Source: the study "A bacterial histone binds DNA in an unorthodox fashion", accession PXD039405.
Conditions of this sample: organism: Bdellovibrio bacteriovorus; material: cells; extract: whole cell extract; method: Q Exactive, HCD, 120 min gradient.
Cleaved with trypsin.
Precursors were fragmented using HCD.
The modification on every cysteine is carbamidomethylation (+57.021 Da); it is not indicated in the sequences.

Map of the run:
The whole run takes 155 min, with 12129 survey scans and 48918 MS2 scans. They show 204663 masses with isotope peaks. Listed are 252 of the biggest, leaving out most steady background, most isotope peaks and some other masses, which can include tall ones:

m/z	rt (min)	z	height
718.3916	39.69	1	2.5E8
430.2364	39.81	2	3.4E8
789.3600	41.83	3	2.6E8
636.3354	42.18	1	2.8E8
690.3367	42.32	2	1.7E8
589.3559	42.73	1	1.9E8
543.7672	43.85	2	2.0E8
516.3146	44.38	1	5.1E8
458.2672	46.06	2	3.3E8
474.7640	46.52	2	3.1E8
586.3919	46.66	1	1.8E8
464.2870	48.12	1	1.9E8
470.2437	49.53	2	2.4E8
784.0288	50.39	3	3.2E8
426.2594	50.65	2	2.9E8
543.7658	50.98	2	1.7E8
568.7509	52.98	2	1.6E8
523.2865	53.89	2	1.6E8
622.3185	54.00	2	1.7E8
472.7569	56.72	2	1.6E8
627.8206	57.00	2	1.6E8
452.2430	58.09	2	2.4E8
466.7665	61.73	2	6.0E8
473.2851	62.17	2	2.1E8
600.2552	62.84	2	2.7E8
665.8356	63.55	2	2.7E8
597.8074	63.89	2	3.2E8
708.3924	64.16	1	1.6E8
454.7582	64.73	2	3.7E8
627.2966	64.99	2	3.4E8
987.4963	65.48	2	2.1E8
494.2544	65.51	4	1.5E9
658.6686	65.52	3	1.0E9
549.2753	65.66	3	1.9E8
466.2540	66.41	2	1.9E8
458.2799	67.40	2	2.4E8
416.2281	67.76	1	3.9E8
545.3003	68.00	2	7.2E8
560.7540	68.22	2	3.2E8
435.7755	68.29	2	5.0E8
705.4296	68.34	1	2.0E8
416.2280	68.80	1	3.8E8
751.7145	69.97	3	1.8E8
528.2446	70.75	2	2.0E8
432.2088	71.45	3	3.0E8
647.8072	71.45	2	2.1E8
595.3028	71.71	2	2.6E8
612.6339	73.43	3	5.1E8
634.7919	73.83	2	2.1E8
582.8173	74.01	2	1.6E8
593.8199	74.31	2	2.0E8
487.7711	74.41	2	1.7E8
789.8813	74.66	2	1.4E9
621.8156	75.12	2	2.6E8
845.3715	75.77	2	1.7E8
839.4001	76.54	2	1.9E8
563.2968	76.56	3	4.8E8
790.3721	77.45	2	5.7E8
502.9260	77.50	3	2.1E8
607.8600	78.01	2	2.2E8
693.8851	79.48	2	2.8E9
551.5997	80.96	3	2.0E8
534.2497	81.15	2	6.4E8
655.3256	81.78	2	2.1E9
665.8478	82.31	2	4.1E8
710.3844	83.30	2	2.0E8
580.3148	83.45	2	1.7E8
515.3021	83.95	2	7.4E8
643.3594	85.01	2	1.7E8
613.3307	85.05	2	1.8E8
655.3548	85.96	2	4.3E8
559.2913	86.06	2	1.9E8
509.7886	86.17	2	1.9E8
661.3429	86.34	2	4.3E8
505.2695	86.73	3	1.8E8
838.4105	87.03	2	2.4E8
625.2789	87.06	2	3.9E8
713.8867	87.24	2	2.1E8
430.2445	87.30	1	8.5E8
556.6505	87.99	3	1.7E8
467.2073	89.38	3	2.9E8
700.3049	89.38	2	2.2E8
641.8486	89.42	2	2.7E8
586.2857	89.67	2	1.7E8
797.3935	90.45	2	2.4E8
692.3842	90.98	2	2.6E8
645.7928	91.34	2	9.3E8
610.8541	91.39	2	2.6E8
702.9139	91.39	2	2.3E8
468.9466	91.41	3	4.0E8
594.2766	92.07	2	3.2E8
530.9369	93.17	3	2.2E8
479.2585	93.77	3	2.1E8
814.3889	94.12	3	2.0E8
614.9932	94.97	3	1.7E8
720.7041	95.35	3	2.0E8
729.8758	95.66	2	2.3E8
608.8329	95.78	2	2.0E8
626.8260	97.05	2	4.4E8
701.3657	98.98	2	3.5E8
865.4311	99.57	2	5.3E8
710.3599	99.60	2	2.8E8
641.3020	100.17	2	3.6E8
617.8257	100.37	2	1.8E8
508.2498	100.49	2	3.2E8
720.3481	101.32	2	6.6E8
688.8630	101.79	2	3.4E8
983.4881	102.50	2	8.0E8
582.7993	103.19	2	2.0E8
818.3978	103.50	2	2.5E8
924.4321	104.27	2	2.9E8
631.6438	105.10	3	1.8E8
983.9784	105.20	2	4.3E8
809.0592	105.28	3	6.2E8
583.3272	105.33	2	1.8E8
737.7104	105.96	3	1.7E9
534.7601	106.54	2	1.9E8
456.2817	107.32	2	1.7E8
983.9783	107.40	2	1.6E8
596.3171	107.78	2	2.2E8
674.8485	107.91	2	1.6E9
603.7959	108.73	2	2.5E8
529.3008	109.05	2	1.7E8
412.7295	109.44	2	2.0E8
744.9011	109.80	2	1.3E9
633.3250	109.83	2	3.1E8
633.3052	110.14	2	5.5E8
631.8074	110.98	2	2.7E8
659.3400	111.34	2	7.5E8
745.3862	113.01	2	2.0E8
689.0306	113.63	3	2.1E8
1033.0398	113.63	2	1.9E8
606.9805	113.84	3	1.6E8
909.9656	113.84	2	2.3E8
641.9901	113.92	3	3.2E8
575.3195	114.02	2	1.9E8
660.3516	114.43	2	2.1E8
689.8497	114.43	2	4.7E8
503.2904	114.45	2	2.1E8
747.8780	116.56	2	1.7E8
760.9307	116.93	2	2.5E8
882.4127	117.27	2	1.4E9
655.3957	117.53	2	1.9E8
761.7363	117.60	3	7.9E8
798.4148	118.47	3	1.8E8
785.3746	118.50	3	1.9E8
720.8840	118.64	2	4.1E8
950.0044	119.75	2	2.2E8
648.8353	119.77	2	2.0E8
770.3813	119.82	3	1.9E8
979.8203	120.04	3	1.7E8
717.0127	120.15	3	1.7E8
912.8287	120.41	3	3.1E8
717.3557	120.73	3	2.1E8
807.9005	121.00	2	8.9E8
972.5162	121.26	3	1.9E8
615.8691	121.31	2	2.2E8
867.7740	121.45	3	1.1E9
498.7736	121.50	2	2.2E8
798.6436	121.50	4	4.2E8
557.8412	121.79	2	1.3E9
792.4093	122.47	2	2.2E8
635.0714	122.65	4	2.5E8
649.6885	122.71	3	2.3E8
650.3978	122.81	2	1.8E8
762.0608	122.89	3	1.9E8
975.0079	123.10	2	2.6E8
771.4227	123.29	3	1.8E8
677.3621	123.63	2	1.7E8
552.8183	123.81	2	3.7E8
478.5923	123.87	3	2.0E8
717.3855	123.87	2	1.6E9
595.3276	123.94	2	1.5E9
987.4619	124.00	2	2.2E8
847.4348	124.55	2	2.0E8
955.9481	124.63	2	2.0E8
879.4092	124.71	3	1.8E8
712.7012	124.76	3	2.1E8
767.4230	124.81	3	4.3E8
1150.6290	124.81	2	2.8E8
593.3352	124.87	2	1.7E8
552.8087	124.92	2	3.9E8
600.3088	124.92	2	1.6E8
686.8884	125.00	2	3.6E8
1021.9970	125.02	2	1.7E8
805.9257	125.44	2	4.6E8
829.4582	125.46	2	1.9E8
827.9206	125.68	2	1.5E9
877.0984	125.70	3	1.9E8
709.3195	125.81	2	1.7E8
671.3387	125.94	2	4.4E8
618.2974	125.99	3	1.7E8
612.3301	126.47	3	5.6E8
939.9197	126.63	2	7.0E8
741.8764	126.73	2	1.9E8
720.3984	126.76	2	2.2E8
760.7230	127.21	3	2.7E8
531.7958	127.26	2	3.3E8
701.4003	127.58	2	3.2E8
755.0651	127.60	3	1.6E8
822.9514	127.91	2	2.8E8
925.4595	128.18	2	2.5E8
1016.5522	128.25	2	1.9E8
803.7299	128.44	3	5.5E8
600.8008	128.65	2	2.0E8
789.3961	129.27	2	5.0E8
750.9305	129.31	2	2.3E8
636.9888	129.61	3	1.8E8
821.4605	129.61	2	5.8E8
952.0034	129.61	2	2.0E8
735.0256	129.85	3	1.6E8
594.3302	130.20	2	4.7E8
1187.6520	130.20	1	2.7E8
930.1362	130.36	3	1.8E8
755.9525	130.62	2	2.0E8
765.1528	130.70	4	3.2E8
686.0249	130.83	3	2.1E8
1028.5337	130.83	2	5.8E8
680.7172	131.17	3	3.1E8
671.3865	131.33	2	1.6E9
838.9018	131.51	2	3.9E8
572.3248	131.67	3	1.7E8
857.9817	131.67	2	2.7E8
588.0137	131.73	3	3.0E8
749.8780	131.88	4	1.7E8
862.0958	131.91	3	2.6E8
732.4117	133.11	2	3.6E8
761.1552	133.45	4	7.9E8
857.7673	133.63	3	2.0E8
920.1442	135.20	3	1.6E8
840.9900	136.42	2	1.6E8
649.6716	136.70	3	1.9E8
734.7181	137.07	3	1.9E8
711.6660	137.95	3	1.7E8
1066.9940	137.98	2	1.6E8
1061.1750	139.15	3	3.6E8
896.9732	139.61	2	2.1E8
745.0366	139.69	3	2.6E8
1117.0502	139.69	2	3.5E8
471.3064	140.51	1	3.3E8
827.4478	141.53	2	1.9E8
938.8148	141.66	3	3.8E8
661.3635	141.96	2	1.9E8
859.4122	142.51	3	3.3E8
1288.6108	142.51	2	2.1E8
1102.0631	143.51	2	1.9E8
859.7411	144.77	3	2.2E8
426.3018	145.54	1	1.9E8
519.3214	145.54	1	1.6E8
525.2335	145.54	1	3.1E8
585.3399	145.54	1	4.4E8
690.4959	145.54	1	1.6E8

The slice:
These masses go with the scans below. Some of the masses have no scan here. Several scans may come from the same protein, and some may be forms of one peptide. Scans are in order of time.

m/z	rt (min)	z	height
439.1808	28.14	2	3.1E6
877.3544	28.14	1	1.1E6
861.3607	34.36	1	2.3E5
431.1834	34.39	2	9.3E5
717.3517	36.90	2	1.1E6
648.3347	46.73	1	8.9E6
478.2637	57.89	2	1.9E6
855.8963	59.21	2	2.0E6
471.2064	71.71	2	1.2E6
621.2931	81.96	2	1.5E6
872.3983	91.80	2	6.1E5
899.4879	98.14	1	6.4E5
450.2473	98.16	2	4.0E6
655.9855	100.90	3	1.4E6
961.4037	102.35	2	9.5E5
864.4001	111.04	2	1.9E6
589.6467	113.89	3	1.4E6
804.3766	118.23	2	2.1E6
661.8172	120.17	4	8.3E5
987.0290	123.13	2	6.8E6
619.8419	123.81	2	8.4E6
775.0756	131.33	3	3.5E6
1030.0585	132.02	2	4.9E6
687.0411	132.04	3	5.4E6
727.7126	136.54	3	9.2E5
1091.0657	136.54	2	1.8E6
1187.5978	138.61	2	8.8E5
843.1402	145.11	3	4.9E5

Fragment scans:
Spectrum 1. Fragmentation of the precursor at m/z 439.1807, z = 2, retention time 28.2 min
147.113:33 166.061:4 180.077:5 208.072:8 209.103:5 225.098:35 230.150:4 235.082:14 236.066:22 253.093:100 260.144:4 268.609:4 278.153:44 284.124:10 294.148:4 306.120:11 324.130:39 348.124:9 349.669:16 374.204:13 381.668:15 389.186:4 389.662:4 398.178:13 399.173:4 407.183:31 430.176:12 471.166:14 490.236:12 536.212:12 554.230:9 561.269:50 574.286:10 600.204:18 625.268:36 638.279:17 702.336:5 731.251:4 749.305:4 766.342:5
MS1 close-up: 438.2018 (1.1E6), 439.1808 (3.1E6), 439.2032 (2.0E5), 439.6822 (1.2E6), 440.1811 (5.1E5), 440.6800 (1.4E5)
Proposed peptide: DHAM(ox)EMK
Chance of being right: 99%
Peak assignments: y1 at 147.11; internal HA at 209.10; a2 at 225.10; b2-18 at 235.08; b2 at 253.09; y2-18 at 260.14; y2 at 278.15; b3-18 at 306.12; b3 at 324.13; internal AM(ox)E at 348.12; y6-64^2+ at 349.67; y6^2+ at 381.67; y3-18 at 389.19; precursor-64^2+ at 407.18; precursor-18^2+ at 430.18; b4 at 471.17; y4-64 at 490.24; b5-64 at 536.21; y4 at 554.23; y5-64 at 561.27; b5 at 600.20; y5 at 625.27; b6 at 731.25

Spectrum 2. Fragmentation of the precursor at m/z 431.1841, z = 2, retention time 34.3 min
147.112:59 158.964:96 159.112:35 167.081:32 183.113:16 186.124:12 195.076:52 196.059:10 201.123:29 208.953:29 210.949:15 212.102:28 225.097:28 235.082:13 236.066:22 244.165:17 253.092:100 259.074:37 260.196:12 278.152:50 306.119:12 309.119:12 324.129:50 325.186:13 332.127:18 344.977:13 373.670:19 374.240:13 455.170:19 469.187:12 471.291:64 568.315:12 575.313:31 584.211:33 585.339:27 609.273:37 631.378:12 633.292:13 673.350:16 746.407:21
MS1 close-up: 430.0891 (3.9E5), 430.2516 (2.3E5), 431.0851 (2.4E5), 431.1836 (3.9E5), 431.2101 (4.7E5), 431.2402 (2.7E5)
Against scan 1, the neutral mass is about 15.99 Da lighter. Shared peaks include scan 1's b2, b3, y1 and y2. Shifted by that mass, divided by the ion's charge: scan 1's b4 to 455.17, b5 to 584.21, y5 to 609.27, y6^2+ to 373.67.
Proposed peptide: DHAMEMK
Chance of being right: 99%
Peak assignments: y1 at 147.11; a2 at 225.10; b2-18 at 235.08; b2 at 253.09; y2 at 278.15; b3-18 at 306.12; b3 at 324.13; internal AME at 332.13; y6^2+ at 373.67; b4 at 455.17; internal HAME at 469.19; b5 at 584.21; y5 at 609.27

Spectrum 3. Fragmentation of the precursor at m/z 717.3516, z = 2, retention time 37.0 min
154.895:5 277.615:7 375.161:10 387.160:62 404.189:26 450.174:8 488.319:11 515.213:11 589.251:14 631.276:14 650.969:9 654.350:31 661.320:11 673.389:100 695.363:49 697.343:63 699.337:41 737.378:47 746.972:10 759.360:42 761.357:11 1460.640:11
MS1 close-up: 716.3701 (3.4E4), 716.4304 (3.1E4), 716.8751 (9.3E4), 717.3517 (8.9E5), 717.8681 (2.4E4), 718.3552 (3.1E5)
Proposed peptide: no confident match

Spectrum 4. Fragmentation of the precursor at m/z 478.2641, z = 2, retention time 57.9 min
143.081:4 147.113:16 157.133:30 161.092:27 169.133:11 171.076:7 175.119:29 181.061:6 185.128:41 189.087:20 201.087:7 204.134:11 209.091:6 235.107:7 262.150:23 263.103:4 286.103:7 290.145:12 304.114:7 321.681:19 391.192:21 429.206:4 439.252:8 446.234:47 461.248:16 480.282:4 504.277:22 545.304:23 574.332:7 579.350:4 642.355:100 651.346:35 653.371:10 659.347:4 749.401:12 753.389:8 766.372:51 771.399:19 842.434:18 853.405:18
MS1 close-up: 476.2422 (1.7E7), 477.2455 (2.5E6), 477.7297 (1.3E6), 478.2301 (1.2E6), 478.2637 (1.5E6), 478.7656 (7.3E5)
Proposed peptide: LAEPVGVDR
Chance of being right: 99%
Peak assignments: a2 at 157.13; y1 at 175.12; b2 at 185.13; internal AE at 201.09; y2 at 290.15; y6^2+ at 321.68; y4-17 at 429.21; y4 at 446.23; y5 at 545.30; y6 at 642.36; y7-18 at 753.39; y7 at 771.40; y8 at 842.43

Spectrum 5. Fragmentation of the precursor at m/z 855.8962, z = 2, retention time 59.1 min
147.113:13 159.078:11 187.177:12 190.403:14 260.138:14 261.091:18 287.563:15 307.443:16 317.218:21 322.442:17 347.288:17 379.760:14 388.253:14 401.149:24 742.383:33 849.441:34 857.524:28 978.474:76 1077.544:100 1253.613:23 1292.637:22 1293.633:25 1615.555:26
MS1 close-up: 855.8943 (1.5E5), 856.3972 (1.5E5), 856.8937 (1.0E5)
Proposed peptide: MESASQVESSEGTAVAK
Chance of being right: 99%
Peak assignments: y1 at 147.11; internal SA at 159.08; b2 at 261.09; y3 at 317.22; y4 at 388.25; b4-18 at 401.15; y10 at 978.47; y11 at 1077.54; y13 at 1292.64; y13 isotope at 1293.63

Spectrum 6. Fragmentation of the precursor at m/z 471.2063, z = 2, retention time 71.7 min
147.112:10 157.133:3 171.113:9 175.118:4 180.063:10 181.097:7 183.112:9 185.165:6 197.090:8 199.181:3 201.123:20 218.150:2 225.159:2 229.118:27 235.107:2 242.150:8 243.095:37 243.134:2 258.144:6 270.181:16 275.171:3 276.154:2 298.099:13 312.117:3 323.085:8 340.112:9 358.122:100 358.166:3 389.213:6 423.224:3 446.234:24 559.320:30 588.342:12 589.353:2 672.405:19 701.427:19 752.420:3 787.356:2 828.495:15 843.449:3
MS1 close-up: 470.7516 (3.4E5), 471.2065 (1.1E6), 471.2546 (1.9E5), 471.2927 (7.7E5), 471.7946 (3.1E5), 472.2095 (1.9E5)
Proposed peptide: not identified
Seems to contain ions of: IGVILGGGGAK/2 at m/z 471.29, with y1 at 147.11; b2 at 171.11; y2 at 218.15; b3 at 270.18; y3 at 275.17; y5 at 389.21; y6 at 446.23; y7 at 559.32; y8 at 672.41; y10 at 828.50

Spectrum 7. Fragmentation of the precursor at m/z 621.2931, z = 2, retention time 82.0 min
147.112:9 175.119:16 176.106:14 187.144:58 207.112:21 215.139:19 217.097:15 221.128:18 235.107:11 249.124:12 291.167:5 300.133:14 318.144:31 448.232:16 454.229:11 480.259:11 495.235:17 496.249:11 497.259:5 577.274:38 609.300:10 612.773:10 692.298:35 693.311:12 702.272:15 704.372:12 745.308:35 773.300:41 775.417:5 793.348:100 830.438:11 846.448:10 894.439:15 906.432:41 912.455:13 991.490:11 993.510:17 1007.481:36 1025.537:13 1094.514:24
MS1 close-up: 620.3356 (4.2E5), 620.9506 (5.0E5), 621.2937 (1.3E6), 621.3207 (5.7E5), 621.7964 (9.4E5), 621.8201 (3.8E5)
Proposed peptide: FSTLTDECLR
Chance of being right: 99%
Peak assignments: y1 at 175.12; internal TL-28 at 187.14; a2 at 207.11; internal TL at 215.14; b2-18 at 217.10; b2 at 235.11; b3-18 at 318.14; y3 at 448.23; y8-18^2+ at 495.24; y4 at 577.27; y5 at 692.30; y6 at 793.35; y7 at 906.43; y8 at 1007.48; y9 at 1094.51

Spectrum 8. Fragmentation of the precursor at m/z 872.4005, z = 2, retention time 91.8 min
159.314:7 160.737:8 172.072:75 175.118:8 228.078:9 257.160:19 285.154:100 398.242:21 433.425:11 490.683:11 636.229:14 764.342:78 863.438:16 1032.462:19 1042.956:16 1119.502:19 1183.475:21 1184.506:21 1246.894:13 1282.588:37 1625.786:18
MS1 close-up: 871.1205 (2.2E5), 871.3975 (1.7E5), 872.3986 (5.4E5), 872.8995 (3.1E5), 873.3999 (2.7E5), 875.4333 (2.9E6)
Proposed peptide: GNIIYSGQM(ox)PFEEDK
Chance of being right: 90%
Peak assignments: b2 at 172.07; a3 at 257.16; b3 at 285.15; b4 at 398.24; y6 at 764.34; y9-64 at 1032.46; y10 at 1183.48

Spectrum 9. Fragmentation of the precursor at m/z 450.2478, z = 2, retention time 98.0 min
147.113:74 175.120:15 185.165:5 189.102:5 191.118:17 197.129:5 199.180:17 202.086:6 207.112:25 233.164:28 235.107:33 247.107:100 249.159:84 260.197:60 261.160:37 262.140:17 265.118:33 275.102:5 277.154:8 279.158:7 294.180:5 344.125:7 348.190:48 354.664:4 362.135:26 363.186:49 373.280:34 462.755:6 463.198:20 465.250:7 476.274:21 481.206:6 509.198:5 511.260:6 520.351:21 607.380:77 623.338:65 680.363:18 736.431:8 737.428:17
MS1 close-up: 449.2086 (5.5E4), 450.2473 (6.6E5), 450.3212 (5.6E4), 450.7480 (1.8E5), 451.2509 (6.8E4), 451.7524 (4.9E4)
Proposed peptide: YLFLTDK
Chance of being right: 98%
Peak assignments: y1 at 147.11; a2 at 249.16; y2 at 262.14; b2 at 277.15; y3 at 363.19; y4 at 476.27; y5 at 623.34; y6 at 736.43

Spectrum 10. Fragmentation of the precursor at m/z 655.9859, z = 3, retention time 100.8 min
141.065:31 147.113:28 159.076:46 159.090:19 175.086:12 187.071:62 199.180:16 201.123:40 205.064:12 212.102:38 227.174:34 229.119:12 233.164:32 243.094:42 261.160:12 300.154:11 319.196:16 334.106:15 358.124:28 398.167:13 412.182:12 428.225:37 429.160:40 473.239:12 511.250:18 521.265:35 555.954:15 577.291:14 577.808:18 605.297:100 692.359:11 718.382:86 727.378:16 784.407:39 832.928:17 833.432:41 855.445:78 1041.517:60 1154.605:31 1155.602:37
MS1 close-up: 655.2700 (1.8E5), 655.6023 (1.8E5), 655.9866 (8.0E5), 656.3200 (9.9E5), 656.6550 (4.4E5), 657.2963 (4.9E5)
Proposed peptide: GEDPNAEVLWHIGNTASR
Chance of being right: 99%
Peak assignments: a2 at 159.08; imm. W at 159.09; b2 at 187.07; internal EV-28 at 201.12; internal PN at 212.10; internal EV at 229.12; internal AEV at 300.15; internal DPNA at 398.17; internal PNAE at 412.18; y8^2+ at 428.23; internal PNAEV at 511.25; y9^2+ at 521.27; y10^2+ at 577.81; y6 at 605.30; y7 at 718.38; y13^2+ at 727.38; y14^2+ at 784.41; y15^2+ at 832.93; y8 at 855.45; y9 at 1041.52; y10 at 1154.61; y10 isotope at 1155.60

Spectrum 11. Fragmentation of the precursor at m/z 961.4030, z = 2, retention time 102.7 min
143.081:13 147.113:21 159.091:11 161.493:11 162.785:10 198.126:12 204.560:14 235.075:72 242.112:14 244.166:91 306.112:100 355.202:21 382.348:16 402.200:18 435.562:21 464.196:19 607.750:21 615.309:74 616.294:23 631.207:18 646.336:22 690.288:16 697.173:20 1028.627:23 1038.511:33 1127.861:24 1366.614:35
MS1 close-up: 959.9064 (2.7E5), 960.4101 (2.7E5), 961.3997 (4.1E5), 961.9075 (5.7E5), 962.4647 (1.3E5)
Proposed peptide: no confident match

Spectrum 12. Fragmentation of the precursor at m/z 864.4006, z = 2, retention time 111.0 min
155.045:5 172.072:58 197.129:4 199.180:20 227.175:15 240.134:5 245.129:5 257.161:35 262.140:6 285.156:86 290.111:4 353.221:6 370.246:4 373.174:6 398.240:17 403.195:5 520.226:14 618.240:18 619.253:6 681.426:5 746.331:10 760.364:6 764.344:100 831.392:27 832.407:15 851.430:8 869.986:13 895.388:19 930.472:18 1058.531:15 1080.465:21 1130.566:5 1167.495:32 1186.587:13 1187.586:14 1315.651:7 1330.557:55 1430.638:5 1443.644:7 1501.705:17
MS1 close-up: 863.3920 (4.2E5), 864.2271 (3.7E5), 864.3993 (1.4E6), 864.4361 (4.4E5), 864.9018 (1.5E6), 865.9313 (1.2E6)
Compared with scan 8, the neutral mass is about 16.00 Da lighter. Shared peaks include scan 8's b2, b3, b4 and y6. Shifted by that mass: scan 8's y10 to 1167.50.
Proposed peptide: GNIIYSGQMPFEEDK
Chance of being right: 99%
Peak assignments: b2-17 at 155.05; b2 at 172.07; internal II-28 at 199.18; internal II at 227.18; internal PF at 245.13; a3 at 257.16; y2 at 262.14; b3 at 285.16; a4 at 370.25; y3-18 at 373.17; b4 at 398.24; y4 at 520.23; internal PFEED at 618.24; y6-18 at 746.33; y6 at 764.34; y7 at 895.39; y9 at 1080.47; y10 at 1167.50; y11 at 1330.56; y12 at 1443.64

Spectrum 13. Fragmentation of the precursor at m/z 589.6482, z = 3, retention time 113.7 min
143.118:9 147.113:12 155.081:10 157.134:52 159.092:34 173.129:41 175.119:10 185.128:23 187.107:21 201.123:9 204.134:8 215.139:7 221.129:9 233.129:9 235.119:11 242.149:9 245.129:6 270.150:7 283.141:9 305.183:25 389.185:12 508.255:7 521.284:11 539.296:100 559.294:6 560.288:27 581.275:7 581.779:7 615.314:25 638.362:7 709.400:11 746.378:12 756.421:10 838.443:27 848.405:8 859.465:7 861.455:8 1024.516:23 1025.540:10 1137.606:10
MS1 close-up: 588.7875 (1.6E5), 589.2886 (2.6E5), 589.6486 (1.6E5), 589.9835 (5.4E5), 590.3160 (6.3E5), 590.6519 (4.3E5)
Proposed peptide: ALGPYQLWEAVPHTGK
Chance of being right: 99%
Peak assignments: y1 at 147.11; internal GP at 155.08; a2 at 157.13; imm. W at 159.09; b2 at 185.13; y2-17 at 187.11; y2 at 204.13; internal PH at 235.12; b3 at 242.15; y5^2+ at 270.15; y3 at 305.18; internal PYQ at 389.19; y5-18 at 521.28; y5 at 539.30; y6 at 638.36; y7 at 709.40; y8 at 838.44; y9 at 1024.52; y10 at 1137.61

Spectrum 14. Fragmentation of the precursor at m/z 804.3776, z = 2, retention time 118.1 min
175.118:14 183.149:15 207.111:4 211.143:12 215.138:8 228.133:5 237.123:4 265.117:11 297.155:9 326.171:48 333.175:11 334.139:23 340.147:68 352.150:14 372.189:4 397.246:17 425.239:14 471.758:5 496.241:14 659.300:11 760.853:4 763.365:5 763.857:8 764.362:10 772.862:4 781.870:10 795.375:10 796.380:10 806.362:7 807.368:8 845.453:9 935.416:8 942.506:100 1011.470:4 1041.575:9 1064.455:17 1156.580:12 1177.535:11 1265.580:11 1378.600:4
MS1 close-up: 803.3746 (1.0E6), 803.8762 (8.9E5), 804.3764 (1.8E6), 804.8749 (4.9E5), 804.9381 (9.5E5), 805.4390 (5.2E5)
Proposed peptide: GGINSLEEFYYGEK selected as M+2
Chance of being right: 99%
Peak assignments: b3 at 228.13; y3 at 333.18; y4 at 496.24; y5 at 659.30; y6 at 806.36; y6 isotope at 807.37; y7 at 935.42; y8 at 1064.46; y9 at 1177.54; y11 at 1378.60

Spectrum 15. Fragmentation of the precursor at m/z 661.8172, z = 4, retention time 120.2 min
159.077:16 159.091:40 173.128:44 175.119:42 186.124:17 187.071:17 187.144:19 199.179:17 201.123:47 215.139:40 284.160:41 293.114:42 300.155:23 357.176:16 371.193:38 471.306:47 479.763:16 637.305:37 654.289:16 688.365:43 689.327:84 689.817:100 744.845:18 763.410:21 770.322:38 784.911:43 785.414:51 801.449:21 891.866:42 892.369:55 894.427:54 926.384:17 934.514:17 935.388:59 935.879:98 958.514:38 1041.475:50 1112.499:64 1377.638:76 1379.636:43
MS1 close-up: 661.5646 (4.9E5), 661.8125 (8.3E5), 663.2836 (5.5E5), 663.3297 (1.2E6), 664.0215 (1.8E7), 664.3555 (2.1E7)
Proposed peptide: unassigned

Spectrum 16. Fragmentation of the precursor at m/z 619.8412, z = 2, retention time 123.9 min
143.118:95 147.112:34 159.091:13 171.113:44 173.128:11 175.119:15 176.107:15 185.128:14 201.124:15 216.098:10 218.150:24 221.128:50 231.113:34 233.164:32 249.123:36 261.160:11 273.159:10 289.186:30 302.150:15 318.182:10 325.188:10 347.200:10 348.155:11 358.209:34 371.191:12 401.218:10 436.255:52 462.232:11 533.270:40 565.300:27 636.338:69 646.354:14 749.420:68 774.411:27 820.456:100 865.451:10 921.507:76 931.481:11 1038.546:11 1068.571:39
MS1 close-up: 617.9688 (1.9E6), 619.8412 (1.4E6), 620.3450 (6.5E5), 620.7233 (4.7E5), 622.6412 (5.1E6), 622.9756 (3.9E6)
Proposed peptide: AVFTALAEFAAK
Chance of being right: 99%
Peak assignments: a2 at 143.12; y1 at 147.11; b2 at 171.11; internal AL at 185.13; y2-17 at 201.12; y2 at 218.15; internal FT-28 at 221.13; internal FT-18 at 231.11; internal FT at 249.12; y3 at 289.19; b3 at 318.18; internal AEF at 348.16; b4-18 at 401.22; y4 at 436.26; y5 at 565.30; y6 at 636.34; y7 at 749.42; y8 at 820.46; y9 at 921.51; y10 at 1068.57

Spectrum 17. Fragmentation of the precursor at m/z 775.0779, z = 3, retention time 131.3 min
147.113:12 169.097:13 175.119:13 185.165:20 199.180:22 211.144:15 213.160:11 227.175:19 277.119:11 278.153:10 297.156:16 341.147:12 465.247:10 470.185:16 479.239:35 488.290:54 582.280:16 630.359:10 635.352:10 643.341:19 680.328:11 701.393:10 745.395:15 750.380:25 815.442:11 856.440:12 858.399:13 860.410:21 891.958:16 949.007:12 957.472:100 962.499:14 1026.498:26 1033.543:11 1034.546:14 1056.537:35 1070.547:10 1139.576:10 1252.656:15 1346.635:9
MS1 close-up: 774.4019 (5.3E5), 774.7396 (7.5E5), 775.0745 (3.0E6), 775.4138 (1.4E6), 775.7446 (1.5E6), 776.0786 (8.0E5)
Proposed peptide: ILPAPAQGLDFELPDQEPLMK selected as M+1
Chance of being right: 90%
Peak assignments: y1 at 147.11; internal PA at 169.10; a2 at 199.18; internal LP at 211.14; b2 at 227.18; internal FE at 277.12; y2 at 278.15; internal PAQ at 297.16; internal PDQ at 341.15; internal PAPAQ at 465.25; internal PDQE at 470.19; y8^2+ at 479.24; y4 at 488.29; internal PDQEPL at 680.33; y6 at 745.40; y7 at 860.41; y8 at 957.47; y9 at 1070.55; b12 at 1252.66

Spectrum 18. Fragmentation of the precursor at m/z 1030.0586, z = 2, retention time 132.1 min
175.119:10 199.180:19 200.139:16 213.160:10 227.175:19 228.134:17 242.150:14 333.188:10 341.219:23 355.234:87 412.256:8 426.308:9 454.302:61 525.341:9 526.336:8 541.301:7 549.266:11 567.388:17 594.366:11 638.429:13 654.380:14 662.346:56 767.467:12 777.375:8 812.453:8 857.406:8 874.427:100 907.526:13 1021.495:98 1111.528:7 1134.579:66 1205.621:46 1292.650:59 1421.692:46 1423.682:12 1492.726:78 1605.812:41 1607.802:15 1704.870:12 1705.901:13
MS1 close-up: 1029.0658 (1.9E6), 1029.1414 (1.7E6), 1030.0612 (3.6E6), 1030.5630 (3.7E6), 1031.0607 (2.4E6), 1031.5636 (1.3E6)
Proposed peptide: IIQVIAESAIFPDLSESAR
Chance of being right: 99%
Peak assignments: y1 at 175.12; a2 at 199.18; internal QV-28 at 200.14; internal VI at 213.16; b2 at 227.18; internal QV at 228.13; internal IQ at 242.15; y3 at 333.19; internal IQV at 341.22; b3 at 355.23; internal QVIA at 412.26; a4 at 426.31; b4 at 454.30; y5 at 549.27; b5 at 567.39; b6 at 638.43; y6 at 662.35; b7 at 767.47; y7 at 777.38; y8-17 at 857.41; y8 at 874.43; b9-18 at 907.53; y9 at 1021.50; y10 at 1134.58; y11 at 1205.62; y12 at 1292.65; y13 at 1421.69; y14 at 1492.73; y15 at 1605.81; y16 at 1704.87

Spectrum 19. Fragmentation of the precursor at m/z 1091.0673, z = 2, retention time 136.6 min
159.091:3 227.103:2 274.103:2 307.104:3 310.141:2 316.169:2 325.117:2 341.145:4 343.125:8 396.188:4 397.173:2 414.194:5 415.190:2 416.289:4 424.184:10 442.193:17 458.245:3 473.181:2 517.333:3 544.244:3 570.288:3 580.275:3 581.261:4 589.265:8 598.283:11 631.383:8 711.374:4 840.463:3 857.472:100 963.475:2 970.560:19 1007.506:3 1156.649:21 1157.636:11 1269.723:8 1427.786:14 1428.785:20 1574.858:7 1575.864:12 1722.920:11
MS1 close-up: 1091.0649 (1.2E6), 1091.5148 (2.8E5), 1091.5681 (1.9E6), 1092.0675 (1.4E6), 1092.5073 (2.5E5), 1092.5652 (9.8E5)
Proposed peptide: EGSSVFFGTLWIPENTGVIK
Chance of being right: 99%
Peak assignments: imm. W at 159.09; internal PE at 227.10; b3 at 274.10; internal PEN at 341.15; b4-18 at 343.13; y4 at 416.29; b5-18 at 442.19; y5 at 517.33; b6-18 at 589.27; internal PENTGV at 598.28; y6 at 631.38; y8 at 857.47; y9 at 970.56; y10 at 1156.65; y11 at 1269.72; y13 at 1427.79; y13 isotope at 1428.79; y14 at 1574.86; y14 isotope at 1575.86

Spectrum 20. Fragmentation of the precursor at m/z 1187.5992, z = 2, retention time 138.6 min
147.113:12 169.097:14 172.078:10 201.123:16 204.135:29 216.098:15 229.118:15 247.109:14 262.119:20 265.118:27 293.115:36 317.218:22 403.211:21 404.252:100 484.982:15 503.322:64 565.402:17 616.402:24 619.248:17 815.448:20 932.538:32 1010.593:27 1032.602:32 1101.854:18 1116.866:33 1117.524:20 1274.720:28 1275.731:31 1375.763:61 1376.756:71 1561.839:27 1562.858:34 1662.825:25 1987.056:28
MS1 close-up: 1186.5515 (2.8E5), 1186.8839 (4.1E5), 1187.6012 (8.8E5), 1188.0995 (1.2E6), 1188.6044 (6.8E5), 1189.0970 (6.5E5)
Proposed peptide: EYFNTGTWTEITSLDIVSLGK
Chance of being right: 99%
Peak assignments: y1 at 147.11; internal SL at 201.12; y2 at 204.14; internal NT at 216.10; internal LD at 229.12; internal FN at 262.12; a2 at 265.12; b2 at 293.12; y3 at 317.22; y4 at 404.25; y5 at 503.32; y6 at 616.40; y10 at 1032.60; y12 at 1274.72; y12 isotope at 1275.73; y13 at 1375.76; y13 isotope at 1376.76; y14 at 1561.84

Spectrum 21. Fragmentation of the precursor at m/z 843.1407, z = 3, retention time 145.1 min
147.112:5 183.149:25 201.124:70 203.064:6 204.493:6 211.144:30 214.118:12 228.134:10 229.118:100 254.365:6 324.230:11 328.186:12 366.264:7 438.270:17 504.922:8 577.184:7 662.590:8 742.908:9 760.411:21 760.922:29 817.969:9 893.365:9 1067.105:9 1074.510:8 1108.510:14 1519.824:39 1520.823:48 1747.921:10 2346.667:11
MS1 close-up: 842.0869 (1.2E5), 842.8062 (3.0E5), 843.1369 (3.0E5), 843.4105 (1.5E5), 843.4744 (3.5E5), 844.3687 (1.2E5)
Proposed peptide: DLVEPILNLPFGSHFFLEVVLK selected as M+1
Chance of being right: 60%
Peak assignments: y1 at 147.11; internal PI-28 at 183.15; a2 at 201.12; internal PI at 211.14; internal LN at 228.13; b2 at 229.12; internal PIL at 324.23; b3 at 328.19; internal PILN at 438.27; y13^2+ at 760.41; y13 at 1519.82; y13 isotope at 1520.82

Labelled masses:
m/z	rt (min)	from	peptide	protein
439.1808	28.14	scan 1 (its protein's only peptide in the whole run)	DHAM(ox)EMK	Uncharacterized protein (Q6MMB7) (rests on one peptide)
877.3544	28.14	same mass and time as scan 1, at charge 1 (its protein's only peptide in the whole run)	DHAM(ox)EMK	Uncharacterized protein (Q6MMB7) (rests on one peptide)
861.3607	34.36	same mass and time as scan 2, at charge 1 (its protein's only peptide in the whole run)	DHAMEMK	Uncharacterized protein (Q6MMB7) (rests on one peptide)
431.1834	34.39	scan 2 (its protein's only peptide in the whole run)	DHAMEMK	Uncharacterized protein (Q6MMB7) (rests on one peptide)
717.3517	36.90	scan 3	unknown	-
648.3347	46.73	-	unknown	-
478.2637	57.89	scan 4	LAEPVGVDR	MOSC domain-containing protein (Q6MKP1)
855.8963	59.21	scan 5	MESASQVESSEGTAVAK	Uncharacterized protein (Q6MPV0)
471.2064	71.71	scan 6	unknown	-
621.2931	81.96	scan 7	FSTLTDECLR	Methyltransferase (Q6MNN8)
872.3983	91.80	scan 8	GNIIYSGQM(ox)PFEEDK	MOSC domain-containing protein (Q6MKP1)
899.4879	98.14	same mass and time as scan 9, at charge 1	YLFLTDK	Methyltransferase (Q6MNN8)
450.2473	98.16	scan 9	YLFLTDK	Methyltransferase (Q6MNN8)
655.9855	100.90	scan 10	GEDPNAEVLWHIGNTASR	Methyltransferase (Q6MNN8)
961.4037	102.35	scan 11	unknown	-
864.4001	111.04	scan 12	GNIIYSGQMPFEEDK	MOSC domain-containing protein (Q6MKP1)
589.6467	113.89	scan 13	ALGPYQLWEAVPHTGK	Methyltransferase (Q6MNN8)
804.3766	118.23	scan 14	GGINSLEEFYYGEK selected as M+2	Uncharacterized protein (Q6MPV0)
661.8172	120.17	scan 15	unknown	-
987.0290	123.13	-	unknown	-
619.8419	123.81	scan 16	AVFTALAEFAAK	Uncharacterized protein (Q6MPV0)
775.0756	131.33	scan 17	ILPAPAQGLDFELPDQEPLMK selected as M+1	Methyltransferase (Q6MNN8)
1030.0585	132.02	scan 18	IIQVIAESAIFPDLSESAR	Uncharacterized protein (Q6MPV0)
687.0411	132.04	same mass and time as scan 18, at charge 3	IIQVIAESAIFPDLSESAR	Uncharacterized protein (Q6MPV0)
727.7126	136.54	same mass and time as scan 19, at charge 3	EGSSVFFGTLWIPENTGVIK	MOSC domain-containing protein (Q6MKP1)
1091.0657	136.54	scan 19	EGSSVFFGTLWIPENTGVIK	MOSC domain-containing protein (Q6MKP1)
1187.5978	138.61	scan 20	EYFNTGTWTEITSLDIVSLGK	Uncharacterized protein (Q6MPV0)
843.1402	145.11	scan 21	DLVEPILNLPFGSHFFLEVVLK selected as M+1 (uncertain)	Uncharacterized protein (Q6MPV0), if the peptide is right

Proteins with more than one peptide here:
- Scans 4, 8, 12 and 19: 3 peptides of MOSC domain-containing protein (Bd2347, Q6MKP1). These scans cover residues 134-142, 145-159 and 206-225 of its 234 residues.
- Scans 5, 14, 16, 18 and 20: 5 peptides of Uncharacterized protein (Bd0740, Q6MPV0). These scans cover residues 1-17, 42-55, 115-126, 274-292 and 321-341 of its 379 residues. Scan 21 may belong here too.
- Scans 7, 9, 10, 13 and 17: 5 peptides of Methyltransferase (Bd1206, Q6MNN8). These scans cover residues 87-93, 132-147, 228-237, 293-310 and 494-514 of its 521 residues.